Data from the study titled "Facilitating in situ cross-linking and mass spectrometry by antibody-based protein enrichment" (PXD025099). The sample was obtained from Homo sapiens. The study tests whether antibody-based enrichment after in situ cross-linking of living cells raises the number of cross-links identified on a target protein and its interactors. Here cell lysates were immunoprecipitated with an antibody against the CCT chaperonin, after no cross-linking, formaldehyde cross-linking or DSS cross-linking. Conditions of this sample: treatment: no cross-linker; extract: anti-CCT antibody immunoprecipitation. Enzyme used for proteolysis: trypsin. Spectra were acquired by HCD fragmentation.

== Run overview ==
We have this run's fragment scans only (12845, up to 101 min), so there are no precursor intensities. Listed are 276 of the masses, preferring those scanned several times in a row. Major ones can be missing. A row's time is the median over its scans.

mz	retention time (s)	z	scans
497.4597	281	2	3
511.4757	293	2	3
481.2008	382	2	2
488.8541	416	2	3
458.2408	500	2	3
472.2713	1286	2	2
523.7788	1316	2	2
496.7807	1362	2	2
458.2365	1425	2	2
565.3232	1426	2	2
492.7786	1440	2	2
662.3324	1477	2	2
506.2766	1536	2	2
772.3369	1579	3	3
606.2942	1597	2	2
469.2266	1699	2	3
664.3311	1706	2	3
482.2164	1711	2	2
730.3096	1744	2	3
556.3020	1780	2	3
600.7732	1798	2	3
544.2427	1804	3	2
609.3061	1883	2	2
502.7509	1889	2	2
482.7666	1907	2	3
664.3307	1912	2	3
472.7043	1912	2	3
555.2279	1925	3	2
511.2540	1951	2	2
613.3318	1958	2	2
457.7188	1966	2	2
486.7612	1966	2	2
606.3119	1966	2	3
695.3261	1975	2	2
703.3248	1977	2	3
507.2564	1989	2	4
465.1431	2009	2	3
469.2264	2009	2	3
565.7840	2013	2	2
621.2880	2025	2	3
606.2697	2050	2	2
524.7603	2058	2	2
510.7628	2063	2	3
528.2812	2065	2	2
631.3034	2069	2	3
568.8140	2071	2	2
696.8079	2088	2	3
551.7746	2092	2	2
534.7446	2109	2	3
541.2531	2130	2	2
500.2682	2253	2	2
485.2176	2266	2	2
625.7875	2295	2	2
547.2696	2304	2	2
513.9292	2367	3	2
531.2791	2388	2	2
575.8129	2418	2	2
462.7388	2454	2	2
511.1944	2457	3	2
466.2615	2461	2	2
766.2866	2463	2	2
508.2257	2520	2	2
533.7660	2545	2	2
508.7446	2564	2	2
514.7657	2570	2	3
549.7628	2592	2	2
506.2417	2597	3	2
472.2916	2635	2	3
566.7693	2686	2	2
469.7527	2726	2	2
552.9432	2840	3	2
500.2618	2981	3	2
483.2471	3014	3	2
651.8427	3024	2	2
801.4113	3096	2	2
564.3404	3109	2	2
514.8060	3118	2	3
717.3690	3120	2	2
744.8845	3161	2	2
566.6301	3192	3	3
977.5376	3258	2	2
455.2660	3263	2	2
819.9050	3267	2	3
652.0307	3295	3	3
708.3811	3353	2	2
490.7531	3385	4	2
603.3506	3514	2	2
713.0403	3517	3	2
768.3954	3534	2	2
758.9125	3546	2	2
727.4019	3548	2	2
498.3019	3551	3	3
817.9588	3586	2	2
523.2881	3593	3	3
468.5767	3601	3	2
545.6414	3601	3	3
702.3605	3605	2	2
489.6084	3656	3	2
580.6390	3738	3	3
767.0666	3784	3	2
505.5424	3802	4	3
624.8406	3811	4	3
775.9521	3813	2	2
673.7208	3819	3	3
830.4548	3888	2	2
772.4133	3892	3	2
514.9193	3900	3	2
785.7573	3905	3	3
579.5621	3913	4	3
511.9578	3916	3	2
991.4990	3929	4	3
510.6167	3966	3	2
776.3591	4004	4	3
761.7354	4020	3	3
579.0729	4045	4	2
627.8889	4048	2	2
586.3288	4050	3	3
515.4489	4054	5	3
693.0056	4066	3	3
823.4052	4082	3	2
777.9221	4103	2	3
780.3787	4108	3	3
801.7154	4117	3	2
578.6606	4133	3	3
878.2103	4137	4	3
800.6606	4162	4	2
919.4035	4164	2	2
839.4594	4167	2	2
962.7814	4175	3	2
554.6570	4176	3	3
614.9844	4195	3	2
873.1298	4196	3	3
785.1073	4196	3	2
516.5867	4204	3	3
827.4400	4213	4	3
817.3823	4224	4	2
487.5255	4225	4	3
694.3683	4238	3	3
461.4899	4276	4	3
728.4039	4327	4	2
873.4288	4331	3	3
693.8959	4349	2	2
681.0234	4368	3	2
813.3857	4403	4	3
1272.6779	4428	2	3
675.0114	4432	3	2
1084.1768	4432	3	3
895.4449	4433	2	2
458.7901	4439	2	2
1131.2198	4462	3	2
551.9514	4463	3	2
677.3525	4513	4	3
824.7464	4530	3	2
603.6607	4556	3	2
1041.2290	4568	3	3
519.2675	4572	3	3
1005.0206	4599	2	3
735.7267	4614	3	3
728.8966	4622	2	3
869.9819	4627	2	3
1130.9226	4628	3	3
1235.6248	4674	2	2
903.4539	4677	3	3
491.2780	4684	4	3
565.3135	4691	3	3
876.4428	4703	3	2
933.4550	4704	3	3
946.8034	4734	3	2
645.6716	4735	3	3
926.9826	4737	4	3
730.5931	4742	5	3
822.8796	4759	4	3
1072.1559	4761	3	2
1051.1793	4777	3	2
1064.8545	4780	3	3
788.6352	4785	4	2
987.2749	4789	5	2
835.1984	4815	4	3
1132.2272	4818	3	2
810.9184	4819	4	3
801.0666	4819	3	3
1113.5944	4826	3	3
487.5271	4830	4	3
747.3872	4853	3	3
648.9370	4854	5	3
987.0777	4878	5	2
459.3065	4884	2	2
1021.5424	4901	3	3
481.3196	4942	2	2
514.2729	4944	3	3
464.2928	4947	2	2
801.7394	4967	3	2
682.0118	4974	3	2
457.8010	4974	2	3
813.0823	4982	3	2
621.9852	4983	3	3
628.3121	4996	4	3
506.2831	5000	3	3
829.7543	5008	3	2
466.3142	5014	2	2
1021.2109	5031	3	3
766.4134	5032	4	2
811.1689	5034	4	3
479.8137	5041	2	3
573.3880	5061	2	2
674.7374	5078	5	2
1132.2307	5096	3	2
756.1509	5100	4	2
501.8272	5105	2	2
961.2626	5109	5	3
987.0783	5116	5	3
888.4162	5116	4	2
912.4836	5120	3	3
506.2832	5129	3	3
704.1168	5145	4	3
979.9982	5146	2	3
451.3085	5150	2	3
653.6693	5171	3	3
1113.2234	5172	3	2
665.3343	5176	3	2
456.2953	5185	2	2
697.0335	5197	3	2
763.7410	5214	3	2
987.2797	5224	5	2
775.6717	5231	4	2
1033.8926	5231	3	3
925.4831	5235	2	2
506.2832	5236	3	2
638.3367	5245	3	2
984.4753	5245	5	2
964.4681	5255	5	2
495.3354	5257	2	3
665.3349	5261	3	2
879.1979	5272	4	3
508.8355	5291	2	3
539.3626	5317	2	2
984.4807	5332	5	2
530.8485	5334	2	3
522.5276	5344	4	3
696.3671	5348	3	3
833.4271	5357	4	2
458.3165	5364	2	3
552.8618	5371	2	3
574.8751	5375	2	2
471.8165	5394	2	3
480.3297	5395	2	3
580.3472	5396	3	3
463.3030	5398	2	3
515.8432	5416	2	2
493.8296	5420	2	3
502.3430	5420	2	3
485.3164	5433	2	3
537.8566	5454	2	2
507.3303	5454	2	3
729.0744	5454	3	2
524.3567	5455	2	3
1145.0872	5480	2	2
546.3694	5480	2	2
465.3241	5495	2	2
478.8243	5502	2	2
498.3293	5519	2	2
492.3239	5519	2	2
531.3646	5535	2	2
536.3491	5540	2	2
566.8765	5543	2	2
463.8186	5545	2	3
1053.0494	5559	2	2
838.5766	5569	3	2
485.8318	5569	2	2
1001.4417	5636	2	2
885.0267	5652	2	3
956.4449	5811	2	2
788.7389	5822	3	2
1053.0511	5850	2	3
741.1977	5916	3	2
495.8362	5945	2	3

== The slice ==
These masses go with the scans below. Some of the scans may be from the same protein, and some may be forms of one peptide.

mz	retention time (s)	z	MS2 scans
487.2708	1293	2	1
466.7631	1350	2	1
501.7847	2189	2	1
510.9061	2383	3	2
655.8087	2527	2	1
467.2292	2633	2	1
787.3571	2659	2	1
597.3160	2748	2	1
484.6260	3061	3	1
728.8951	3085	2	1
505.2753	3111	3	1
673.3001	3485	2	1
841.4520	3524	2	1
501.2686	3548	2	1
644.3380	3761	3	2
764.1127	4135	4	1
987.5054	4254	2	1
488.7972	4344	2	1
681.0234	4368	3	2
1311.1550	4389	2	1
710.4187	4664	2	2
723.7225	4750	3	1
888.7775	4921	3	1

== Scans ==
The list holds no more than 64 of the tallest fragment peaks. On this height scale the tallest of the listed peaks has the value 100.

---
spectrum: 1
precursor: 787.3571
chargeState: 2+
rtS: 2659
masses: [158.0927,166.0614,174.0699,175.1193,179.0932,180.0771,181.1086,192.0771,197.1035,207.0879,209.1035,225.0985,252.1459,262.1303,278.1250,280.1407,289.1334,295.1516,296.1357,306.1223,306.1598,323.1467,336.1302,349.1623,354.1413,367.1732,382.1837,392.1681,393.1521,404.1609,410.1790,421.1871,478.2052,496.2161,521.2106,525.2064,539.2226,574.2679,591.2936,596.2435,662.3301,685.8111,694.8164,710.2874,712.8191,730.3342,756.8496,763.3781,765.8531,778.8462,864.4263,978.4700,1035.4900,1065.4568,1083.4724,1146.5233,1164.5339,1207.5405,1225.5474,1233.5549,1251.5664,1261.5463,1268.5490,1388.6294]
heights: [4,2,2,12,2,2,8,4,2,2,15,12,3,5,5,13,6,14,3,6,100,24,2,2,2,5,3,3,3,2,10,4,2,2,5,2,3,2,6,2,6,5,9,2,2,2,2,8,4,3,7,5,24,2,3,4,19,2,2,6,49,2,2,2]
Ranking:
#1 [Carbamyl]-AAHSEGNTTAGLDMR, high, 90%
From: T-complex protein 1 subunit beta (CCT2, P78371)
Annotated peaks: 158.0927 is a2+ | 175.1193 is y1+ | 181.1086 is int(AH-CO) | 197.1035 is int(HS-CO) | 207.0879 is int(HS-H2O) | 209.1035 is int(AH) | 225.0985 is int(HS) | 278.1250 is int(AHS-H2O) | 289.1334 is y2-NH3+ | 295.1516 is a3+ | 296.1357 is int(AHS) | 306.1598 is y2+ | 323.1467 is b3+ | 336.1302 is int(HSE-H2O) | 354.1413 is int(HSE) | 382.1837 is a4+ | 392.1681 is b4-H2O+ | 404.1609 is y3-NH3+ | 410.1790 is b4+ | 421.1871 is y3+ | 521.2106 is b5-H2O+ | 539.2226 is b5+ | 574.2679 is y5-NH3+ | 591.2936 is y5+ | 596.2435 is b6+ | 662.3301 is y6+ | 685.8111 is y13-H2O++ | 694.8164 is y13++ | 710.2874 is b7+ | 730.3342 is y14++ | 763.3781 is y7+ | 778.8462 is p-NH3++ | 864.4263 is y8+ | 978.4700 is y9+ | 1035.4900 is y10+ | 1146.5233 is y11-H2O+ | 1164.5339 is y11+ | 1233.5549 is y12-H2O+ | 1251.5664 is y12+ | 1268.5490 is b13+ | 1388.6294 is y13+

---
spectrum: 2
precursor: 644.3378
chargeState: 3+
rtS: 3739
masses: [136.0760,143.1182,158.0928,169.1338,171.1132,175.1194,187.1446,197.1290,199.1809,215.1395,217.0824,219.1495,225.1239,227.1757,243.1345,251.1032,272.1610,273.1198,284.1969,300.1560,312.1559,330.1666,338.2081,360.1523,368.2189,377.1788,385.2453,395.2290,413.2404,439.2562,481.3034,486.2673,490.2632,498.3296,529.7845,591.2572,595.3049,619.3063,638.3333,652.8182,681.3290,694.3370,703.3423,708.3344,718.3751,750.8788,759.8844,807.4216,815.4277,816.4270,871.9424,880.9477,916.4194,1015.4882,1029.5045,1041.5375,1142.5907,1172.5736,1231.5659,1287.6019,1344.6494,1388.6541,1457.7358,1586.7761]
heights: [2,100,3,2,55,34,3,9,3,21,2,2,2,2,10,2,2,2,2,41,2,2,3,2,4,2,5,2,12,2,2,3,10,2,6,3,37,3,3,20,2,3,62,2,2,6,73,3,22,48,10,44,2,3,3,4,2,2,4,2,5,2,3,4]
Ranking:
#1 GIEILTDMSRPVELSDR, very high, 99%
From: T-complex protein 1 subunit delta (CCT4, P50991)
Annotated peaks: 143.1182 is a2+ | 158.0928 is y1-NH3+ | 169.1338 is int(PV-CO) | 171.1132 is b2+ | 175.1194 is y1+ | 187.1446 is int(LT-CO) | 197.1290 is int(PV) | 199.1809 is int(IL-CO) | 215.1395 is int(LT) | 217.0824 is int(TD) | 225.1239 is int(IE-H2O) | 227.1757 is int(IL) | 243.1345 is int(IE) | 272.1610 is a3+ | 273.1198 is y2-NH3+ | 300.1560 is b3+ | 312.1559 is int(LTD-H2O) | 330.1666 is int(LTD) | 360.1523 is y3-NH3+ | 377.1788 is y3+ | 385.2453 is a4+ | 395.2290 is b4-H2O+ | 413.2404 is b4+ | 439.2562 is int(PVEL) | 486.2673 is y8++ | 490.2632 is y4+ | 529.7845 is y9++ | 595.3049 is y10++ | 619.3063 is y5+ | 638.3333 is p-H2O+++ | 652.8182 is y11++ | 694.3370 is y12-H2O++ | 703.3423 is y12++ | 718.3751 is y6+ | 750.8788 is y13-H2O++ | 759.8844 is y13++ | 807.4216 is y14-H2O++ | 815.4277 is y7+ | 816.4270 is y14++ | 871.9424 is y15-H2O++ | 880.9477 is y15++ | 1041.5375 is y9-NH3+ | 1172.5736 is y10-NH3+ | 1287.6019 is y11-NH3+ | 1388.6541 is y12-NH3+

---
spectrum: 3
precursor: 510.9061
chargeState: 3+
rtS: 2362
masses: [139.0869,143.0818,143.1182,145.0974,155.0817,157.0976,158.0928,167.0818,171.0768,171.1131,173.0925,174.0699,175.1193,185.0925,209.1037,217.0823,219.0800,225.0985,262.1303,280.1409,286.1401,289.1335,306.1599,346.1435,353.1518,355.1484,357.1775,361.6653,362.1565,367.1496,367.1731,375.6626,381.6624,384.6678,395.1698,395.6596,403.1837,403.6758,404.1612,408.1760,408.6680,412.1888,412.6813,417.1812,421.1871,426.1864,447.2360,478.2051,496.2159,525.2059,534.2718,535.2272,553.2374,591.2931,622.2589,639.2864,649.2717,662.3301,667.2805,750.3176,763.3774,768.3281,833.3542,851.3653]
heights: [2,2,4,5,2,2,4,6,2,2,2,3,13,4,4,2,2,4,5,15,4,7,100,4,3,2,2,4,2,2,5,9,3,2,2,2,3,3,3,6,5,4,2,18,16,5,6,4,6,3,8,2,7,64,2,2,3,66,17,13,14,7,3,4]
Relative to scan 1, the neutral mass is about 43.00 Da lighter. Shared peaks include scan 1's y1+, y2+, y3+, y5+, y6+ and y7+. Moved by the same mass: that scan's b3+ to 280.1409, b4+ to 367.1731, b5+ to 496.2159, b6+ to 553.2374, b7+ to 667.2805.
Ranking:
#1 AAHSEGNTTAGLDMR, very high, 99%
From: T-complex protein 1 subunit beta (CCT2, P78371)
Annotated peaks: 143.0818 is b2+ | 143.1182 is int(GL-CO) | 145.0974 is int(TA-CO) | 155.0817 is int(TA-H2O) | 158.0928 is y1-NH3+ | 171.1131 is int(GL) | 173.0925 is int(TA) | 175.1193 is y1+ | 209.1037 is int(AH) | 217.0823 is int(SE) | 225.0985 is int(HS) | 262.1303 is b3-H2O+ | 280.1409 is b3+ | 286.1401 is int(GLD) | 289.1335 is y2-NH3+ | 306.1599 is y2+ | 357.1775 is int(AGLD) | 367.1731 is b4+ | 375.6626 is b8-H2O++ | 384.6678 is b8++ | 404.1612 is y3-NH3+ | 417.1812 is int(GLDM) | 421.1871 is y3+ | 426.1864 is b9-H2O++ | 478.2051 is b5-H2O+ | 496.2159 is b5+ | 534.2718 is y4+ | 535.2272 is b6-H2O+ | 553.2374 is b6+ | 591.2931 is y5+ | 639.2864 is a7+ | 649.2717 is b7-H2O+ | 662.3301 is y6+ | 667.2805 is b7+ | 750.3176 is b8-H2O+ | 763.3774 is y7+ | 768.3281 is b8+ | 851.3653 is b9-H2O+

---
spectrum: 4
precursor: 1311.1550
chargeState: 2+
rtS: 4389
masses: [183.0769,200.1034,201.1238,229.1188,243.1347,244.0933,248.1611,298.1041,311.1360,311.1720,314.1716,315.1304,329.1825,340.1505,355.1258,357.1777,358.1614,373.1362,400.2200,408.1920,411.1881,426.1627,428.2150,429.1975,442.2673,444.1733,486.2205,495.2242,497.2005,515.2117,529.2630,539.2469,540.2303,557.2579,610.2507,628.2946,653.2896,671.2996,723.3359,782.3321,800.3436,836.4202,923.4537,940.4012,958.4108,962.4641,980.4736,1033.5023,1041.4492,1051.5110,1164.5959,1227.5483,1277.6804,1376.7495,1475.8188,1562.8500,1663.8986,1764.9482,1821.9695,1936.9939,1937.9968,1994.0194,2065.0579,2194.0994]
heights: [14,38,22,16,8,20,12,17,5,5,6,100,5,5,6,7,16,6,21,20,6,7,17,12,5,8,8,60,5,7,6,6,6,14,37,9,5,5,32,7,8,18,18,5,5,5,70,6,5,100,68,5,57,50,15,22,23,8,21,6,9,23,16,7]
Ranking:
#1 AQDIEAGDGTTSVVIIAGSLLDSC[Carbamidomethyl]TK, very high, 99%
From: T-complex protein 1 subunit delta (CCT4, P50991)
Annotated peaks: 183.0769 is b2-NH3+ | 200.1034 is b2+ | 201.1238 is int(SL) | 229.1188 is int(DI) | 243.1347 is int(IE) | 244.0933 is int(QD) | 248.1611 is y2+ | 298.1041 is b3-NH3+ | 314.1716 is int(IEA) | 315.1304 is b3+ | 329.1825 is int(IAGS) | 340.1505 is int(DIE-H2O) | 357.1777 is int(QDI) | 358.1614 is int(DIE) | 373.1362 is int(EAGD) | 400.2200 is a4+ | 408.1920 is y3+ | 411.1881 is b4-NH3+ | 428.2150 is b4+ | 429.1975 is int(DIEA) | 486.2205 is int(QDIE) | 495.2242 is y4+ | 529.2630 is a5+ | 539.2469 is b5-H2O+ | 540.2303 is b5-NH3+ | 557.2579 is b5+ | 610.2507 is y5+ | 628.2946 is b6+ | 723.3359 is y6+ | 782.3321 is b8-H2O+ | 800.3436 is b8+ | 836.4202 is y7+ | 923.4537 is y8+ | 940.4012 is b10-H2O+ | 958.4108 is b10+ | 962.4641 is y9-H2O+ | 980.4736 is y9+ | 1033.5023 is y10-H2O+ | 1041.4492 is b11-H2O+ | 1051.5110 is y10+ | 1164.5959 is y11+ | 1227.5483 is b13-H2O+ | 1277.6804 is y12+ | 1376.7495 is y13+ | 1475.8188 is y14+ | 1562.8500 is y15+ | 1663.8986 is y16+ | 1764.9482 is y17+ | 1821.9695 is y18+ | 1936.9939 is y19+ | 1937.9968 is y19+ isotope | 1994.0194 is y20+ | 2065.0579 is y21+ | 2194.0994 is y22+

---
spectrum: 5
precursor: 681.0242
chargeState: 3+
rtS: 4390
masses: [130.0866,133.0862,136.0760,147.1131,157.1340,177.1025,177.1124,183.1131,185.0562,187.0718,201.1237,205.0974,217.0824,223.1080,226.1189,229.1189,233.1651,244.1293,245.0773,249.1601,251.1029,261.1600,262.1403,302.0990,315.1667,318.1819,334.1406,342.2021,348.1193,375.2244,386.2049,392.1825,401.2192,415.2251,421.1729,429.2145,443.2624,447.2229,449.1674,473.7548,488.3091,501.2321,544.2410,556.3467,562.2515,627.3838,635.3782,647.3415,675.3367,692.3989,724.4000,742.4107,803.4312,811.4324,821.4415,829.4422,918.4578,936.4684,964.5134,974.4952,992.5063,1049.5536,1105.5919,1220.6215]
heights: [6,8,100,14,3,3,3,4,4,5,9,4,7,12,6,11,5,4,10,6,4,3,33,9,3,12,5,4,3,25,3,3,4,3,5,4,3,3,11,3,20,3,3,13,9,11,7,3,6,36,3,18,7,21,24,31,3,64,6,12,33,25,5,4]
Ranking:
#1 KLGGSLADSYLDEGFLLDK, very high, 99%
From: T-complex protein 1 subunit beta (CCT2, P78371)
Annotated peaks: 130.0866 is y1-NH3+ | 136.0760 is imm. Y | 147.1131 is y1+ | 177.1025 is int(GF-CO) | 183.1131 is int(SL-H2O) | 187.0718 is int(AD) | 201.1237 is int(SL) | 205.0974 is int(GF) | 217.0824 is int(DE-CO) | 223.1080 is int(SY-CO) | 229.1189 is int(LD) | 233.1651 is int(FL-CO) | 244.1293 is y2-H2O+ | 245.0773 is int(DE) | 251.1029 is int(SY) | 261.1600 is int(FL) | 262.1403 is y2+ | 302.0990 is int(DEG) | 315.1667 is int(LGGS) | 318.1819 is int(GFL) | 334.1406 is int(EGF) | 342.2021 is int(LLD) | 375.2244 is y3+ | 392.1825 is int(YLD) | 415.2251 is b9++ | 443.2624 is b5+ | 447.2229 is int(EGFL) | 449.1674 is int(DEGF) | 488.3091 is y4+ | 556.3467 is b6+ | 627.3838 is b7+ | 635.3782 is y5+ | 675.3367 is b13++ | 692.3989 is y6+ | 724.4000 is b8-H2O+ | 742.4107 is b8+ | 803.4312 is y7-H2O+ | 811.4324 is b9-H2O+ | 821.4415 is y7+ | 829.4422 is b9+ | 918.4578 is y8-H2O+ | 936.4684 is y8+ | 964.5134 is a10+ | 974.4952 is b10-H2O+ | 992.5063 is b10+ | 1049.5536 is y9+ | 1105.5919 is b11+ | 1220.6215 is b12+

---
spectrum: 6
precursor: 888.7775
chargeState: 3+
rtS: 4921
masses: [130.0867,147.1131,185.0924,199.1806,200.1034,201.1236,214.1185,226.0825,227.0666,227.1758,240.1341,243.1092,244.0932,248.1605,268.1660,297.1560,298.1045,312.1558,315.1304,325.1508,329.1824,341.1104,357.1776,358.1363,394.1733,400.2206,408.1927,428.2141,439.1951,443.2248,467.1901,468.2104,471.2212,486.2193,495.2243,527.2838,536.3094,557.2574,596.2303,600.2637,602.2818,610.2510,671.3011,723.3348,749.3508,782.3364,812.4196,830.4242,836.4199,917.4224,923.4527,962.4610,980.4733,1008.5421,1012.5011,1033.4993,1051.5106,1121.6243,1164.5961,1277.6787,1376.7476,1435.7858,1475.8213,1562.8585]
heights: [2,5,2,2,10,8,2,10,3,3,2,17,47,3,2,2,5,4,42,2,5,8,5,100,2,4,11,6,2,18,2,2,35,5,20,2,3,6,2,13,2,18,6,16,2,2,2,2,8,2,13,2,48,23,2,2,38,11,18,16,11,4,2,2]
Relative to scan 4, this peptide measures about 43.02 Da heavier. The peaks in common include scan 4's y8+, y9+, y10+, y11+, y12+, y13+, y14+ and y15+. Shifted by that mass: that scan's b3+ to 358.1363, b4+ to 471.2212, b5+ to 600.2637, b6+ to 671.3011.
Ranking:
#1 [Carbamyl]-AQDIEAGDGTTSVVIIAGSLLDSC[Carbamidomethyl]TK, high, 85%
From: T-complex protein 1 subunit delta (CCT4, P50991)
Annotated peaks: 130.0867 is y1-NH3+ | 147.1131 is y1+ | 199.1806 is int(II-CO) | 201.1236 is int(SL) | 226.0825 is b2-NH3+ | 227.1758 is int(II) | 243.1092 is b2+ | 244.0932 is int(QD) | 248.1605 is y2+ | 329.1824 is int(IAGS) | 341.1104 is b3-NH3+ | 357.1776 is int(QDI) | 358.1363 is b3+ | 408.1927 is y3+ | 443.2248 is a4+ | 471.2212 is b4+ | 486.2193 is int(QDIE) | 495.2243 is y4+ | 600.2637 is b5+ | 610.2510 is y5+ | 671.3011 is b6+ | 723.3348 is y6+ | 836.4199 is y7+ | 923.4527 is y8+ | 962.4610 is y9-H2O+ | 980.4733 is y9+ | 1033.4993 is y10-H2O+ | 1051.5106 is y10+ | 1164.5961 is y11+ | 1277.6787 is y12+ | 1376.7476 is y13+ | 1475.8213 is y14+ | 1562.8585 is y15+

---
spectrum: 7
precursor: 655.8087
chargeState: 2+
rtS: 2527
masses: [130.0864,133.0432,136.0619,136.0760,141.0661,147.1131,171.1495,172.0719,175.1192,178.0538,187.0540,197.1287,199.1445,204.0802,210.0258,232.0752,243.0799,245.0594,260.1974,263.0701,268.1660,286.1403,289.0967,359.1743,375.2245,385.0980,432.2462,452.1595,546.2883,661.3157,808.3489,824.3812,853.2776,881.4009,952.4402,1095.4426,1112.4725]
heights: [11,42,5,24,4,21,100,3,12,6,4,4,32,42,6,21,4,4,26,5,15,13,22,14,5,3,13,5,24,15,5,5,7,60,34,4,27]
Ranking:
#1 VVC[Carbamidomethyl]AGYDNGDIK, very high, 99%
From: Dynein axonemal assembly factor 10 (DNAAF10, Q96MX6)
Annotated peaks: 130.0864 is y1-NH3+ | 133.0432 is imm. C(cam) | 136.0760 is imm. Y | 147.1131 is y1+ | 171.1495 is a2+ | 172.0719 is int(NG) | 199.1445 is b2+ | 204.0802 is int(C[Carbamidomethyl]A-CO) | 232.0752 is int(C[Carbamidomethyl]A) | 260.1974 is y2+ | 286.1403 is int(GDI) | 289.0967 is int(C[Carbamidomethyl]AG) | 359.1743 is b3+ | 375.2245 is y3+ | 432.2462 is y4+ | 452.1595 is int(C[Carbamidomethyl]AGY) | 546.2883 is y5+ | 661.3157 is y6+ | 824.3812 is y7+ | 881.4009 is y8+ | 952.4402 is y9+ | 1095.4426 is y10-NH3+ | 1112.4725 is y10+

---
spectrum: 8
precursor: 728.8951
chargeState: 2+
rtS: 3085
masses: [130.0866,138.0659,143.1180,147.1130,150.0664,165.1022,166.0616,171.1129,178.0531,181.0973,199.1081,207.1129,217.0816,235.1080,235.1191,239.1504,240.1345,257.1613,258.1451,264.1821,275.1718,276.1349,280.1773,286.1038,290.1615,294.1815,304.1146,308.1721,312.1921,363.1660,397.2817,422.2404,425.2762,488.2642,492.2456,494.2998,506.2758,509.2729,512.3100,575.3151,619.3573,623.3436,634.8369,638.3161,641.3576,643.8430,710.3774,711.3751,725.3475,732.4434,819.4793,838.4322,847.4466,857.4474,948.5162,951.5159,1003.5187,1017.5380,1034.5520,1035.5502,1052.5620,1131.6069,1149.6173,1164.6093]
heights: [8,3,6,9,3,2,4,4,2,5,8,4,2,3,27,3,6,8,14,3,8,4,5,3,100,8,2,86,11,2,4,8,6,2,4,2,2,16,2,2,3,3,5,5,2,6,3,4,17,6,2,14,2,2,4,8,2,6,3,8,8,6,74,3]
Ranking:
#1 GIHPTIISESFQK, very high, 99%
From: T-complex protein 1 subunit delta (CCT4, P50991)
Annotated peaks: 130.0866 is y1-NH3+ | 143.1180 is a2+ | 147.1130 is y1+ | 171.1129 is b2+ | 181.0973 is int(PT-H2O) | 199.1081 is int(PT) | 207.1129 is int(SF-CO) | 217.0816 is int(SE) | 235.1080 is int(SF) | 235.1191 is int(HP) | 257.1613 is y2-H2O+ | 258.1451 is y2-NH3+ | 275.1718 is y2+ | 276.1349 is int(FQ) | 280.1773 is a3+ | 286.1038 is int(SES-H2O) | 290.1615 is b3-H2O+ | 294.1815 is int(PTI-H2O) | 304.1146 is int(SES) | 308.1721 is b3+ | 312.1921 is int(PTI) | 363.1660 is int(SFQ) | 422.2404 is y3+ | 425.2762 is int(PTII) | 488.2642 is b5-H2O+ | 492.2456 is y4-NH3+ | 506.2758 is b5+ | 509.2729 is y4+ | 512.3100 is int(PTIIS) | 575.3151 is y10++ | 619.3573 is b6+ | 634.8369 is y11-H2O++ | 638.3161 is y5+ | 643.8430 is y11++ | 725.3475 is y6+ | 732.4434 is b7+ | 819.4793 is b8+ | 838.4322 is y7+ | 948.5162 is b9+ | 951.5159 is y8+ | 1017.5380 is b10-H2O+ | 1034.5520 is y9-H2O+ | 1035.5502 is b10+ | 1052.5620 is y9+ | 1131.6069 is y10-H2O+ | 1149.6173 is y10+ | 1164.6093 is b11-H2O+

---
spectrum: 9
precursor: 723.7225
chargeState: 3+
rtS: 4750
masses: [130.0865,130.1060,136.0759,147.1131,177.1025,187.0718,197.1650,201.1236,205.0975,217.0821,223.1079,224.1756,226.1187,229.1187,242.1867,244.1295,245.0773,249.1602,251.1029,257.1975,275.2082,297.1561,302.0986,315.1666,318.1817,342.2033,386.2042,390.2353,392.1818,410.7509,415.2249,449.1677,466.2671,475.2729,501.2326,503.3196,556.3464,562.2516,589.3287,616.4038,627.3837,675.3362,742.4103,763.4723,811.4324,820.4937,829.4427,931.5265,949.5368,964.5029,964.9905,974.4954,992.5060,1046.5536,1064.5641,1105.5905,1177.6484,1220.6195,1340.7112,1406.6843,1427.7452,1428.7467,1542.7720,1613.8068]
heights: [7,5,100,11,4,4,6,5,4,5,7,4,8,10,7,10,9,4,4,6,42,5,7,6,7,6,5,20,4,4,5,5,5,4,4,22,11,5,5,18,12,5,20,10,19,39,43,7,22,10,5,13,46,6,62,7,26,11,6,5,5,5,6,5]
Relative to scan 5, this peptide measures about 128.09 Da heavier. Recurring here: that scan's b8+, b9+, b9++, b10+, b11+, b12+, b13++ and y1+. Shifted by that mass: that scan's y2+ to 390.2353 (y3+ here), y3+ to 503.3196 (y4+ here), y4+ to 616.4038 (y5+ here), y5+ to 763.4723 (y6+ here), y6+ to 820.4937 (y7+ here).
Ranking:
#1 KLGGSLADSYLDEGFLLDKK, very high, 99%
From: T-complex protein 1 subunit beta (CCT2, P78371)
Annotated peaks: 130.0865 is y1-NH3+ | 136.0759 is imm. Y | 147.1131 is y1+ | 177.1025 is int(GF-CO) | 187.0718 is int(AD) | 201.1236 is int(SL) | 205.0975 is int(GF) | 217.0821 is int(DE-CO) | 223.1079 is int(SY-CO) | 224.1756 is b2-H2O+ | 229.1187 is int(LD) | 242.1867 is b2+ | 244.1295 is int(DK) | 245.0773 is int(DE) | 251.1029 is int(SY) | 257.1975 is y2-H2O+ | 275.2082 is y2+ | 302.0986 is int(DEG) | 315.1666 is int(LGGS) | 318.1817 is int(GFL) | 342.2033 is int(LLD) | 390.2353 is y3+ | 392.1818 is int(YLD) | 410.7509 is y7++ | 415.2249 is b9++ | 449.1677 is int(DEGF) | 466.2671 is y8-H2O++ | 475.2729 is y8++ | 503.3196 is y4+ | 556.3464 is b6+ | 589.3287 is y10++ | 616.4038 is y5+ | 627.3837 is b7+ | 675.3362 is b13++ | 742.4103 is b8+ | 763.4723 is y6+ | 811.4324 is b9-H2O+ | 820.4937 is y7+ | 829.4427 is b9+ | 931.5265 is y8-H2O+ | 949.5368 is y8+ | 974.4954 is b10-H2O+ | 992.5060 is b10+ | 1046.5536 is y9-H2O+ | 1064.5641 is y9+ | 1105.5905 is b11+ | 1177.6484 is y10+ | 1220.6195 is b12+ | 1340.7112 is y11+ | 1406.6843 is b14+ | 1427.7452 is y12+ | 1428.7467 is y12+ isotope | 1542.7720 is y13+ | 1613.8068 is y14+

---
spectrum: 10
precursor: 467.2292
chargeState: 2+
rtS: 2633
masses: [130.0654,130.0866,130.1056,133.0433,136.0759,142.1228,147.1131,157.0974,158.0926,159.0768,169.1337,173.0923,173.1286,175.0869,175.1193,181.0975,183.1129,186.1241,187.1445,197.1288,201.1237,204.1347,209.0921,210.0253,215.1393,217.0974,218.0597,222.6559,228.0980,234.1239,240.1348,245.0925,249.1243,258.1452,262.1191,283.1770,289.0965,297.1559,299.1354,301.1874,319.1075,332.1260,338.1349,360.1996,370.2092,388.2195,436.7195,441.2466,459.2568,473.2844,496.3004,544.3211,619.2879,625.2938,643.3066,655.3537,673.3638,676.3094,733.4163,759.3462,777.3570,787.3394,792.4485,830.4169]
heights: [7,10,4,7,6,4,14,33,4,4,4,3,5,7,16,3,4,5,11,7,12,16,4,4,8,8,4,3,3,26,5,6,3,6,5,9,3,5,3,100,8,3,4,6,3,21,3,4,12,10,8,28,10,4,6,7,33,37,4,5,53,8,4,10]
Ranking:
#1 [Carbamyl]-ITGC[Carbamidomethyl]ASPGK, high, 90%
From: T-complex protein 1 subunit delta (CCT4, P50991)
Annotated peaks: 130.0866 is y1-NH3+ | 133.0433 is imm. C(cam) | 147.1131 is y1+ | 157.0974 is b1+ | 159.0768 is int(TG) | 186.1241 is y2-H2O+ | 204.1347 is y2+ | 218.0597 is int(GC[Carbamidomethyl]) | 240.1348 is b2-H2O+ | 258.1452 is b2+ | 283.1770 is y3-H2O+ | 289.0965 is int(GC[Carbamidomethyl]A) | 297.1559 is b3-H2O+ | 301.1874 is y3+ | 319.1075 is int(TGC[Carbamidomethyl]) | 370.2092 is y4-H2O+ | 388.2195 is y4+ | 441.2466 is y5-H2O+ | 459.2568 is y5+ | 619.2879 is y6+ | 676.3094 is y7+ | 759.3462 is y8-H2O+ | 777.3570 is y8+ | 787.3394 is b8+

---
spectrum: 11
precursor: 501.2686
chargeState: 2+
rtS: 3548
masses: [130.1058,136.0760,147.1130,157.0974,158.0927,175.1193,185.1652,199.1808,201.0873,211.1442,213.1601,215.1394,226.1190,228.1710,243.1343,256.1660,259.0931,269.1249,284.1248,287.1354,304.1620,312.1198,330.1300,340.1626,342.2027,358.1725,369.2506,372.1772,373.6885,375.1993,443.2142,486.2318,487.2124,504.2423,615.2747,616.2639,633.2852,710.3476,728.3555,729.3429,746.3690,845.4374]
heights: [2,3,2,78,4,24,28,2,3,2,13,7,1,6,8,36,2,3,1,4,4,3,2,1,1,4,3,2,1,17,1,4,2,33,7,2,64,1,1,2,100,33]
Ranking:
#1 [Carbamyl]-LVIEEAER, high, 85%
From: T-complex protein 1 subunit delta (CCT4, P50991)
Annotated peaks: 157.0974 is b1+ | 158.0927 is y1-NH3+ | 175.1193 is y1+ | 185.1652 is int(VI-CO) | 201.0873 is int(EA) | 213.1601 is int(VI) | 215.1394 is int(IE-CO) | 228.1710 is a2+ | 243.1343 is int(IE) | 256.1660 is b2+ | 259.0931 is int(EE) | 287.1354 is y2-NH3+ | 304.1620 is y2+ | 312.1198 is int(EEA-H2O) | 330.1300 is int(EEA) | 342.2027 is int(VIE) | 358.1725 is y3-NH3+ | 369.2506 is b3+ | 372.1772 is int(IEE) | 373.6885 is y6++ | 375.1993 is y3+ | 443.2142 is int(IEEA) | 486.2318 is y4-H2O+ | 487.2124 is y4-NH3+ | 504.2423 is y4+ | 615.2747 is y5-H2O+ | 616.2639 is y5-NH3+ | 633.2852 is y5+ | 728.3555 is y6-H2O+ | 729.3429 is y6-NH3+ | 746.3690 is y6+ | 845.4374 is y7+

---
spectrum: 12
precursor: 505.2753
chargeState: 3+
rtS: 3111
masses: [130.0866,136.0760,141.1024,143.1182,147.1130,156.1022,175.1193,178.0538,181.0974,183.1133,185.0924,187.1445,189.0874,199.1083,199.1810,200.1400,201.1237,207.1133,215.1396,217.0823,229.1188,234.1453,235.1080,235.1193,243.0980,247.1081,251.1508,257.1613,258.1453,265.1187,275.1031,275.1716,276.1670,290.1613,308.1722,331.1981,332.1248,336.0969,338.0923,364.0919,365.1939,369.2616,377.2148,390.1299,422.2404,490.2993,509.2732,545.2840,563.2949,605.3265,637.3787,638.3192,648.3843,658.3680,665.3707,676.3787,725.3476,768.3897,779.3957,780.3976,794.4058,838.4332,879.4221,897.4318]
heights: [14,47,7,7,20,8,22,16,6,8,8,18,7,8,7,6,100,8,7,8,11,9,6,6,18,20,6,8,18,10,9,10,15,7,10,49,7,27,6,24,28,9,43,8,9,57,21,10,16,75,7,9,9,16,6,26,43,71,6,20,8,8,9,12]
Against scan 8, the neutral mass is about 57.03 Da heavier. Recurring here: that scan's y1+, y2+, y3+, y4+, y5+, y6+ and y7+. Shifted by that mass: that scan's b3+ to 365.1939, b5+ to 563.2949, b6+ to 676.3787.
Ranking:
#1 [Carbamidomethyl]-GIHPTIISESFQK, low, 55%
#2 GIH[Carbamidomethyl]PTIISESFQK, very low, 15%
From: T-complex protein 1 subunit delta (CCT4, P50991), if the peptide is right
Annotated peaks (top candidate): 130.0866 is y1-NH3+ | 147.1130 is y1+ | 200.1400 is a2+ | 257.1613 is y2-H2O+ | 258.1453 is y2-NH3+ | 275.1716 is y2+ | 365.1939 is b3+ | 422.2404 is y3+ | 509.2732 is y4+ | 545.2840 is b5-H2O+ | 563.2949 is b5+ | 638.3192 is y5+ | 648.3843 is a6+ | 658.3680 is b6-H2O+ | 676.3787 is b6+ | 725.3476 is y6+ | 838.4332 is y7+

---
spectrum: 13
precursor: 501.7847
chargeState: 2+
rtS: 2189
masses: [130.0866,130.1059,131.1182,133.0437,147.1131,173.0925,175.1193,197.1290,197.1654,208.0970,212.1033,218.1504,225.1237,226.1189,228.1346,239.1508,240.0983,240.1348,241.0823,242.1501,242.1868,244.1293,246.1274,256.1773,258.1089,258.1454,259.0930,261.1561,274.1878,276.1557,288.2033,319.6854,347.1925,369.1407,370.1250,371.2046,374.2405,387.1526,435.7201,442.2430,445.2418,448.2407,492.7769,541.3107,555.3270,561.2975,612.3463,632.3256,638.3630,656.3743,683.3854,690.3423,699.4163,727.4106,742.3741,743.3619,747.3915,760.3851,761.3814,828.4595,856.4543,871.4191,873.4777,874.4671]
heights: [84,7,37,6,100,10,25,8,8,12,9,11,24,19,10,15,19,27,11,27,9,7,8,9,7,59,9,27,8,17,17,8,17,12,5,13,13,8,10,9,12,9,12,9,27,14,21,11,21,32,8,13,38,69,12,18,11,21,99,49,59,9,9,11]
Ranking:
#1 VRDALTAEK, very high, 99%
From: Calcyclin-binding protein (CACYBP, Q9HB71)
Annotated peaks: 130.0866 is y1-NH3+ | 147.1131 is y1+ | 173.0925 is int(TA) | 239.1508 is b2-NH3+ | 256.1773 is b2+ | 258.1454 is y2-H2O+ | 276.1557 is y2+ | 319.6854 is b6-H2O++ | 347.1925 is y3+ | 371.2046 is b3+ | 442.2430 is b4+ | 448.2407 is y4+ | 492.7769 is p-H2O++ | 555.3270 is b5+ | 638.3630 is b6-H2O+ | 656.3743 is b6+ | 699.4163 is a7+ | 727.4106 is b7+ | 747.3915 is y7+ | 828.4595 is a8+ | 856.4543 is b8+

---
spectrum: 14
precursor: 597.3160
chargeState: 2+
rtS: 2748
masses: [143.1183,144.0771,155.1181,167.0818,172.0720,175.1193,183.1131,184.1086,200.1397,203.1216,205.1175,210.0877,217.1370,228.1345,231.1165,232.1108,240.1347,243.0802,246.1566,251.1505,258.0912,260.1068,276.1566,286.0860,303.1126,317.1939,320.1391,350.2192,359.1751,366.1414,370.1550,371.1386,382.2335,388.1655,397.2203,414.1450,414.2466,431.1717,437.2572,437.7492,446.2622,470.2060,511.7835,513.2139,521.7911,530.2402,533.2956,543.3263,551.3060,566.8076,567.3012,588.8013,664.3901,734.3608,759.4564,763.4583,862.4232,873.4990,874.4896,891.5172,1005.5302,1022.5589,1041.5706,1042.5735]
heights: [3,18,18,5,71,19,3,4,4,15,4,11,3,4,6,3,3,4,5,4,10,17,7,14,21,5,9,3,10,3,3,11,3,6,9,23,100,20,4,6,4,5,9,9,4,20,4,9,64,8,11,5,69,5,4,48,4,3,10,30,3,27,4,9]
Ranking:
#1 [Carbamyl]-QMQVLHPAAR, high, 90%
From: T-complex protein 1 subunit delta (CCT4, P50991)
Annotated peaks: 144.0771 is a1+ | 172.0720 is b1+ | 175.1193 is y1+ | 200.1397 is int(QV-CO) | 228.1345 is int(QV) | 232.1108 is int(MQ-CO) | 240.1347 is int(PAA) | 246.1566 is y2+ | 251.1505 is int(LH) | 260.1068 is int(MQ) | 276.1566 is y5++ | 286.0860 is b2-NH3+ | 303.1126 is b2+ | 317.1939 is y3+ | 350.2192 is int(VLH) | 359.1751 is int(MQV) | 382.2335 is y7++ | 397.2203 is y4-NH3+ | 414.1450 is b3-NH3+ | 414.2466 is y4+ | 431.1717 is b3+ | 437.7492 is y8-NH3++ | 446.2622 is y8++ | 511.7835 is y9++ | 513.2139 is b4-NH3+ | 530.2402 is b4+ | 551.3060 is y5+ | 588.8013 is p-NH3++ | 664.3901 is y6+ | 763.4583 is y7+ | 874.4896 is y8-NH3+ | 891.5172 is y8+ | 1005.5302 is y9-NH3+ | 1022.5589 is y9+

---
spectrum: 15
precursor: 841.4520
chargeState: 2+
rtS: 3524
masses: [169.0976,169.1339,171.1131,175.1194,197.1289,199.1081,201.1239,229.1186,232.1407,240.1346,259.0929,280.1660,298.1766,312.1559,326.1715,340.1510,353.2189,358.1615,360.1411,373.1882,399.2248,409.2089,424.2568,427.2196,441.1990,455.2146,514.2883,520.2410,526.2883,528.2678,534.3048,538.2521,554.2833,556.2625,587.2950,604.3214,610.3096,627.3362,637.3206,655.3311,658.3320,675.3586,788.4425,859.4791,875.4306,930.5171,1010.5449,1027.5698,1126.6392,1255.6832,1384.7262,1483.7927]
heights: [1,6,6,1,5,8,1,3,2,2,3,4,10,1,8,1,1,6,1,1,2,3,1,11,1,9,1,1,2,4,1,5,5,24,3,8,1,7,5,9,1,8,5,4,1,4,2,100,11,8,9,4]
Ranking:
#1 TPVEEVPAAIAPFQGR, very high, 99%
From: Splicing factor 3B subunit 3 (SF3B3, Q15393)
Annotated peaks: 169.0976 is int(PA) | 169.1339 is int(PV-CO) | 171.1131 is a2+ | 175.1194 is y1+ | 197.1289 is int(PV) | 199.1081 is b2+ | 201.1239 is int(VE-CO) | 229.1186 is int(VE) | 232.1407 is y2+ | 240.1346 is int(PAA) | 259.0929 is int(EE) | 280.1660 is b3-H2O+ | 298.1766 is b3+ | 326.1715 is int(PVE) | 340.1510 is int(VEE-H2O) | 353.2189 is int(PAAI) | 358.1615 is int(VEE) | 373.1882 is int(PFQ) | 399.2248 is a4+ | 409.2089 is b4-H2O+ | 424.2568 is int(PAAIA) | 427.2196 is b4+ | 455.2146 is int(PVEE) | 514.2883 is y10++ | 528.2678 is a5+ | 538.2521 is b5-H2O+ | 554.2833 is int(PVEEV) | 556.2625 is b5+ | 587.2950 is y5-NH3+ | 604.3214 is y5+ | 627.3362 is a6+ | 637.3206 is b6-H2O+ | 655.3311 is b6+ | 658.3320 is y6-NH3+ | 675.3586 is y6+ | 788.4425 is y7+ | 859.4791 is y8+ | 930.5171 is y9+ | 1010.5449 is y10-NH3+ | 1027.5698 is y10+ | 1126.6392 is y11+ | 1255.6832 is y12+ | 1384.7262 is y13+ | 1483.7927 is y14+

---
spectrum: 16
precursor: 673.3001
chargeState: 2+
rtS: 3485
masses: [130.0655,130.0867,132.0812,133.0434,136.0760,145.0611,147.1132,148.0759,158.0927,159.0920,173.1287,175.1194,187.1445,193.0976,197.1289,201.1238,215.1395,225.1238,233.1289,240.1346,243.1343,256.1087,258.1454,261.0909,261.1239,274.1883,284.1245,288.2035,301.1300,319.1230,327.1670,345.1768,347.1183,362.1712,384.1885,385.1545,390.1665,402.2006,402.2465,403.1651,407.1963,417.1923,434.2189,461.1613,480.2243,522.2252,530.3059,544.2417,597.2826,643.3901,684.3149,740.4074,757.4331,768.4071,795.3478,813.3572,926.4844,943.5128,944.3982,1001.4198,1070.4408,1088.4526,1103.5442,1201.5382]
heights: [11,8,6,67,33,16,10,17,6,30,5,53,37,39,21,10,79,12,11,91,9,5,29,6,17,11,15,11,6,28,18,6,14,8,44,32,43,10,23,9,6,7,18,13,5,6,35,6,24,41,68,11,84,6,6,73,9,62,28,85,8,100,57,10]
Ranking:
#1 [Carbamyl]-TLSGMESYC[Carbamidomethyl]VR, high, 90%
From: T-complex protein 1 subunit delta (CCT4, P50991)
Annotated peaks: 133.0434 is imm. C(cam) | 136.0760 is imm. Y | 145.0611 is b1+ | 158.0927 is y1-NH3+ | 173.1287 is int(LS-CO) | 175.1194 is y1+ | 201.1238 is int(LS) | 240.1346 is b2-H2O+ | 258.1454 is b2+ | 261.0909 is int(ME) | 274.1883 is y2+ | 327.1670 is b3-H2O+ | 345.1768 is b3+ | 384.1885 is b4-H2O+ | 402.2006 is b4+ | 417.1923 is y3-NH3+ | 434.2189 is y3+ | 597.2826 is y4+ | 684.3149 is y5+ | 795.3478 is y6-H2O+ | 813.3572 is y6+ | 944.3982 is y7+ | 1001.4198 is y8+ | 1070.4408 is y9-H2O+ | 1088.4526 is y9+ | 1201.5382 is y10+

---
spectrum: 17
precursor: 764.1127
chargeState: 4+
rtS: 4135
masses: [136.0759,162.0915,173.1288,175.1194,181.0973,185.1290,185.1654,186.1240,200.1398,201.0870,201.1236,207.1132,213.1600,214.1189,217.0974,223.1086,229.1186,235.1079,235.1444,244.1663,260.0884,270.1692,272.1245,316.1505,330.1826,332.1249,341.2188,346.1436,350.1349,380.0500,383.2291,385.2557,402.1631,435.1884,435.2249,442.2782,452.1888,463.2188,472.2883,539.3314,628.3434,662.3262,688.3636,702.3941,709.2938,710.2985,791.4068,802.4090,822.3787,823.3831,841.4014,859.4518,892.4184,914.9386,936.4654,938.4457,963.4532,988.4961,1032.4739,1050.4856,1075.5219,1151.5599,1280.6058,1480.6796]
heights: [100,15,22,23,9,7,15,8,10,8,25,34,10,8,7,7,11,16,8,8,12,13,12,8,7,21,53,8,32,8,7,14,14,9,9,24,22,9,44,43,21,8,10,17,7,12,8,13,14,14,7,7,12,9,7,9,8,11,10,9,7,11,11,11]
Ranking: no reliable match

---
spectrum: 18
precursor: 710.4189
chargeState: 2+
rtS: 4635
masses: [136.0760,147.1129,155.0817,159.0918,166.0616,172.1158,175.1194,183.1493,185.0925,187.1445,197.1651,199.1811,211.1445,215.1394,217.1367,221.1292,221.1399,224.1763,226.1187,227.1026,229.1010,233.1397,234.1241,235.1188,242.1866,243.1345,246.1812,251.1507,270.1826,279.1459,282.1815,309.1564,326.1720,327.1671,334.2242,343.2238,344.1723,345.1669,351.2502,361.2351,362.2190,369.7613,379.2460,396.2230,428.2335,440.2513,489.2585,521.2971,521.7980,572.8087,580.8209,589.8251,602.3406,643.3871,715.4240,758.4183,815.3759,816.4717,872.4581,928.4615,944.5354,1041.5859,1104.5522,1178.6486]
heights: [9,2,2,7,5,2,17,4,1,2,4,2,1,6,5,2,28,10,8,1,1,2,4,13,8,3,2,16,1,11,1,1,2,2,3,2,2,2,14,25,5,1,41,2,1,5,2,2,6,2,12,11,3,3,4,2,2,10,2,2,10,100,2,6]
Ranking:
#1 KIHPQTIIAGWR, very high, 99%
From: T-complex protein 1 subunit beta (CCT2, P78371)
Annotated peaks: 159.0918 is imm. W | 175.1194 is y1+ | 187.1445 is int(TI-CO) | 215.1394 is int(TI) | 224.1763 is b2-H2O+ | 226.1187 is int(PQ) | 235.1188 is int(HP) | 242.1866 is b2+ | 251.1507 is int(IH) | 309.1564 is int(PQT-H2O) | 327.1671 is int(PQT) | 344.1723 is y2-NH3+ | 351.2502 is a3+ | 361.2351 is b3-H2O+ | 362.2190 is b3-NH3+ | 379.2460 is b3+ | 428.2335 is int(IAGW) | 440.2513 is int(PQTI) | 489.2585 is y4+ | 521.2971 is y9++ | 580.8209 is y10-H2O++ | 589.8251 is y10++ | 602.3406 is y5+ | 715.4240 is y6+ | 816.4717 is y7+ | 944.5354 is y8+ | 1041.5859 is y9+ | 1178.6486 is y10+

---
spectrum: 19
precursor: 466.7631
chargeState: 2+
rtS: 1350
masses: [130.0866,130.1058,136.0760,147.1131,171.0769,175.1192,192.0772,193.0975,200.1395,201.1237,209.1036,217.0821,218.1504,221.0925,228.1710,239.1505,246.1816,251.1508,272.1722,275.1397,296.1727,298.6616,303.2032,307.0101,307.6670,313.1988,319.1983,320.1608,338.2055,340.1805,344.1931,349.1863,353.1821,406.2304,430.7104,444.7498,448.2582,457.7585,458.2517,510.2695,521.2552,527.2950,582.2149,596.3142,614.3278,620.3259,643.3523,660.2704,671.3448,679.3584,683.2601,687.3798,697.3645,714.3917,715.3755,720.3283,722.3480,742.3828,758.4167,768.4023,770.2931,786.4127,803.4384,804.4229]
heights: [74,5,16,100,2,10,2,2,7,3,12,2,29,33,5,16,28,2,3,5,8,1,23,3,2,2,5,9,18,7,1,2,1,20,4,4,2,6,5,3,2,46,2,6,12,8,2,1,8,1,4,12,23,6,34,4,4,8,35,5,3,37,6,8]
Ranking:
#1 [Carbamidomethyl]-VRVDSTAK, moderate, 75%
From: T-complex protein 1 subunit beta (CCT2, P78371), if the peptide is right
Annotated peaks: 130.0866 is y1-NH3+ | 147.1131 is y1+ | 200.1395 is y2-H2O+ | 201.1237 is y2-NH3+ | 218.1504 is y2+ | 296.1727 is b2-NH3+ | 298.6616 is b5-H2O++ | 307.6670 is b5++ | 313.1988 is b2+ | 319.1983 is y3+ | 349.1863 is b6-H2O++ | 406.2304 is y4+ | 457.7585 is p-H2O++ | 458.2517 is p-NH3++ | 510.2695 is b4-NH3+ | 521.2552 is y5+ | 527.2950 is b4+ | 596.3142 is b5-H2O+ | 614.3278 is b5+ | 620.3259 is y6+ | 687.3798 is a6+ | 697.3645 is b6-H2O+ | 715.3755 is b6+ | 758.4167 is y7-H2O+ | 768.4023 is b7-H2O+ | 786.4127 is b7+

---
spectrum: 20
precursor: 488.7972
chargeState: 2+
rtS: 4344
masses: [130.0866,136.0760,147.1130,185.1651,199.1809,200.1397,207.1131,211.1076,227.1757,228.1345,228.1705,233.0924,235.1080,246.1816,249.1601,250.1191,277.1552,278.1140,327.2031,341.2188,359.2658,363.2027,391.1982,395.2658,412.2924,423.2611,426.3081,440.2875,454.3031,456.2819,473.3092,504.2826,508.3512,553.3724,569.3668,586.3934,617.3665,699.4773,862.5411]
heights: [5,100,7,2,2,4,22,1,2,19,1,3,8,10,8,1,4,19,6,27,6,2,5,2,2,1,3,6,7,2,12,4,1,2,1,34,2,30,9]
Ranking:
#1 [Carbamyl]-AYILNLVK, high, 85%
From: T-complex protein 1 subunit delta (CCT4, P50991)
Annotated peaks: 130.0866 is y1-NH3+ | 136.0760 is imm. Y | 147.1130 is y1+ | 199.1809 is int(IL-CO) | 200.1397 is int(LN-CO) | 227.1757 is int(IL) | 228.1345 is int(LN) | 228.1705 is y2-H2O+ | 246.1816 is y2+ | 249.1601 is int(YI-CO) | 250.1191 is a2+ | 277.1552 is int(YI) | 278.1140 is b2+ | 327.2031 is int(NLV) | 341.2188 is int(ILN) | 359.2658 is y3+ | 363.2027 is a3+ | 391.1982 is b3+ | 423.2611 is y7-NH3++ | 440.2875 is int(LNLV) | 454.3031 is int(ILNL) | 456.2819 is y4-NH3+ | 473.3092 is y4+ | 504.2826 is b4+ | 569.3668 is y5-NH3+ | 586.3934 is y5+ | 699.4773 is y6+ | 862.5411 is y7+

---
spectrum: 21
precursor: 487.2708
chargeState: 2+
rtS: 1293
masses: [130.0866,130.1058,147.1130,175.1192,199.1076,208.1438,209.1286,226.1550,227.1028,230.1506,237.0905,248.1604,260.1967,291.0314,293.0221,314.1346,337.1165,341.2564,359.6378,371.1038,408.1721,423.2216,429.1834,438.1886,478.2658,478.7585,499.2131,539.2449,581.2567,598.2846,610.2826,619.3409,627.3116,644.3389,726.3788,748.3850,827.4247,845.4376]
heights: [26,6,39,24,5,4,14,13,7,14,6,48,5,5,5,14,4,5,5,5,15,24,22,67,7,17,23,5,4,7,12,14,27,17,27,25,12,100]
Ranking:
#1 KPESNAVTK, very high, 99%
From: Microtubule-associated protein 4 (MAP4, P27816)
Annotated peaks: 130.0866 is y1-NH3+ | 147.1130 is y1+ | 199.1076 is int(PE-CO) | 208.1438 is b2-H2O+ | 209.1286 is b2-NH3+ | 226.1550 is b2+ | 227.1028 is int(PE) | 230.1506 is y2-H2O+ | 248.1604 is y2+ | 314.1346 is int(PES) | 423.2216 is y8++ | 478.2658 is p-H2O++ | 478.7585 is p-NH3++ | 499.2131 is int(PESNA) | 539.2449 is b5-NH3+ | 598.2846 is int(PESNAV) | 610.2826 is b6-NH3+ | 619.3409 is y6+ | 627.3116 is b6+ | 726.3788 is b7+ | 748.3850 is y7+ | 827.4247 is b8+ | 845.4376 is y8+

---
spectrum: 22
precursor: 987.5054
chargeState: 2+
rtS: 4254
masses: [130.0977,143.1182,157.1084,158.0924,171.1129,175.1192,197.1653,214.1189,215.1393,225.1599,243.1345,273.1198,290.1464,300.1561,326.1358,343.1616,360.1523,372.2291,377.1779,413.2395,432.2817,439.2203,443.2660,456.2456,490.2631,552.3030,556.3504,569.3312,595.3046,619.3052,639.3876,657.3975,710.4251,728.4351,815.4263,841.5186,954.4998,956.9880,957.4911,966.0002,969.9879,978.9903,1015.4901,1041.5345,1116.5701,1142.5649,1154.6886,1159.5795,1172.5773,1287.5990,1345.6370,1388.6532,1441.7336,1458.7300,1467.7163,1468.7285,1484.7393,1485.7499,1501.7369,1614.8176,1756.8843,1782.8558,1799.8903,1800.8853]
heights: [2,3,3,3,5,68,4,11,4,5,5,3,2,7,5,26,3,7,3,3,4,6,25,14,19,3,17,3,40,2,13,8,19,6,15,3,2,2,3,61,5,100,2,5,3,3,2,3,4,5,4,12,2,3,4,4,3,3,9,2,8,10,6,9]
Compared with scan 2, this peptide measures about 43.00 Da heavier. Shared peaks include scan 2's y1+, y3+, y4+, y5+, y7+ and y10++. Shifted by that mass: scan 2's b2+ to 214.1189, b3+ to 343.1616, b4+ to 456.2456.
Ranking:
#1 [Carbamyl]-GIEILTDMSRPVELSDR, high, 85%
From: T-complex protein 1 subunit delta (CCT4, P50991)
Annotated peaks: 157.1084 is y1-H2O+ | 158.0924 is y1-NH3+ | 175.1192 is y1+ | 214.1189 is b2+ | 215.1393 is int(LT) | 243.1345 is int(IE) | 273.1198 is y2-NH3+ | 290.1464 is y2+ | 343.1616 is b3+ | 360.1523 is y3-NH3+ | 377.1779 is y3+ | 456.2456 is b4+ | 490.2631 is y4+ | 569.3312 is b5+ | 595.3046 is y10++ | 619.3052 is y5+ | 815.4263 is y7+ | 954.4998 is y8-NH3+ | 978.9903 is p-NH3++ | 1041.5345 is y9-NH3+ | 1159.5795 is b10+ | 1172.5773 is y10-NH3+ | 1287.5990 is y11-NH3+ | 1388.6532 is y12-NH3+ | 1467.7163 is b13-NH3+ | 1468.7285 is b13-NH3+ isotope | 1484.7393 is b13+ | 1485.7499 is b13+ isotope | 1501.7369 is y13-NH3+ | 1614.8176 is y14-NH3+ | 1782.8558 is b16-NH3+ | 1799.8903 is b16+ | 1800.8853 is b16+ isotope

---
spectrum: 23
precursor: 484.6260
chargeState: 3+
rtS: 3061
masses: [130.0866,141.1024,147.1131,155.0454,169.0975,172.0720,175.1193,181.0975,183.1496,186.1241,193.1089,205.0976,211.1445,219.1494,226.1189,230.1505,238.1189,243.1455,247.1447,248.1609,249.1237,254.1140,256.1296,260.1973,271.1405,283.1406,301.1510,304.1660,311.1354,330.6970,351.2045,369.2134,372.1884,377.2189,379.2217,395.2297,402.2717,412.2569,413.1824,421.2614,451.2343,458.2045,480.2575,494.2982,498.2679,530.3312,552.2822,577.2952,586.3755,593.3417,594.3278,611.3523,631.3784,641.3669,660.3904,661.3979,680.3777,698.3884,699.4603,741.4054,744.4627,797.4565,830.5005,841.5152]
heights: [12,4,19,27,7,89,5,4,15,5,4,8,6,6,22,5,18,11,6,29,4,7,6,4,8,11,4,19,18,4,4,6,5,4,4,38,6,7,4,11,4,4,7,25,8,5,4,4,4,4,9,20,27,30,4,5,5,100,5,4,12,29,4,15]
Ranking:
#1 KNPASLPLTQAALK, very high, 99%
From: Treacle protein (TCOF1, Q13428)
Annotated peaks: 130.0866 is y1-NH3+ | 147.1131 is y1+ | 226.1189 is b2-NH3+ | 238.1189 is int(PAS-H2O) | 243.1455 is b2+ | 256.1296 is int(PAS) | 260.1973 is y2+ | 271.1405 is int(QAA) | 283.1406 is int(NPA) | 301.1510 is int(TQA) | 369.2134 is int(PASL) | 372.1884 is int(TQAA) | 402.2717 is y4+ | 412.2569 is y8-H2O++ | 421.2614 is y8++ | 480.2575 is b5-H2O+ | 498.2679 is b5+ | 530.3312 is y5+ | 593.3417 is b6-H2O+ | 594.3278 is b6-NH3+ | 611.3523 is b6+ | 631.3784 is y6+ | 744.4627 is y7+ | 841.5152 is y8+

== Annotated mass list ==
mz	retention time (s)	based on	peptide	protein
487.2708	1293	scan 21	KPESNAVTK	MAP4
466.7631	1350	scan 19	[Carbamidomethyl]-VRVDSTAK (uncertain)	CCT2, if the peptide is right
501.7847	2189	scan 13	VRDALTAEK	CACYBP
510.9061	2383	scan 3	AAHSEGNTTAGLDMR	CCT2
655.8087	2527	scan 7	VVC[Carbamidomethyl]AGYDNGDIK	DNAAF10
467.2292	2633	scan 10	[Carbamyl]-ITGC[Carbamidomethyl]ASPGK	CCT4
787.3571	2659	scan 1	[Carbamyl]-AAHSEGNTTAGLDMR	CCT2
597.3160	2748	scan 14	[Carbamyl]-QMQVLHPAAR	CCT4
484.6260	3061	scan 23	KNPASLPLTQAALK	TCOF1
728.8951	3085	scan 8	GIHPTIISESFQK	CCT4
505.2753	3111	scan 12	[Carbamidomethyl]-GIHPTIISESFQK (uncertain)	CCT4, if the peptide is right
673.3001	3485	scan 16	[Carbamyl]-TLSGMESYC[Carbamidomethyl]VR	CCT4
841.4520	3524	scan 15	TPVEEVPAAIAPFQGR	SF3B3
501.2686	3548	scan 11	[Carbamyl]-LVIEEAER	CCT4
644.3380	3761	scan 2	GIEILTDMSRPVELSDR	CCT4
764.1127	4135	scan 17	unknown	-
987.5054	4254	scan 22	[Carbamyl]-GIEILTDMSRPVELSDR	CCT4
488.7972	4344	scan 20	[Carbamyl]-AYILNLVK	CCT4
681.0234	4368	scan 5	KLGGSLADSYLDEGFLLDK	CCT2
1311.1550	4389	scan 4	AQDIEAGDGTTSVVIIAGSLLDSC[Carbamidomethyl]TK	CCT4
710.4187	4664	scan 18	KIHPQTIIAGWR	CCT2
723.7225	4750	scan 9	KLGGSLADSYLDEGFLLDKK	CCT2
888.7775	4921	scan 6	[Carbamyl]-AQDIEAGDGTTSVVIIAGSLLDSC[Carbamidomethyl]TK	CCT4

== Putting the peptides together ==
- Scans 1, 3, 5, 9 and 18: 4 peptides of T-complex protein 1 subunit beta (CCT2, P78371). These scans cover residues 120-131, 204-223 and 467-481 of its 535 residues. Scan 19 may belong here too.
- Scans 2, 4, 6, 8, 10, 11, 14, 16, 20 and 22: 8 peptides of T-complex protein 1 subunit delta (CCT4, P50991). These scans cover residues 80-89, 97-122, 127-139, 144-160, 281-288, 376-384, 396-403 and 442-452 of its 539 residues. Scan 12 may belong here too.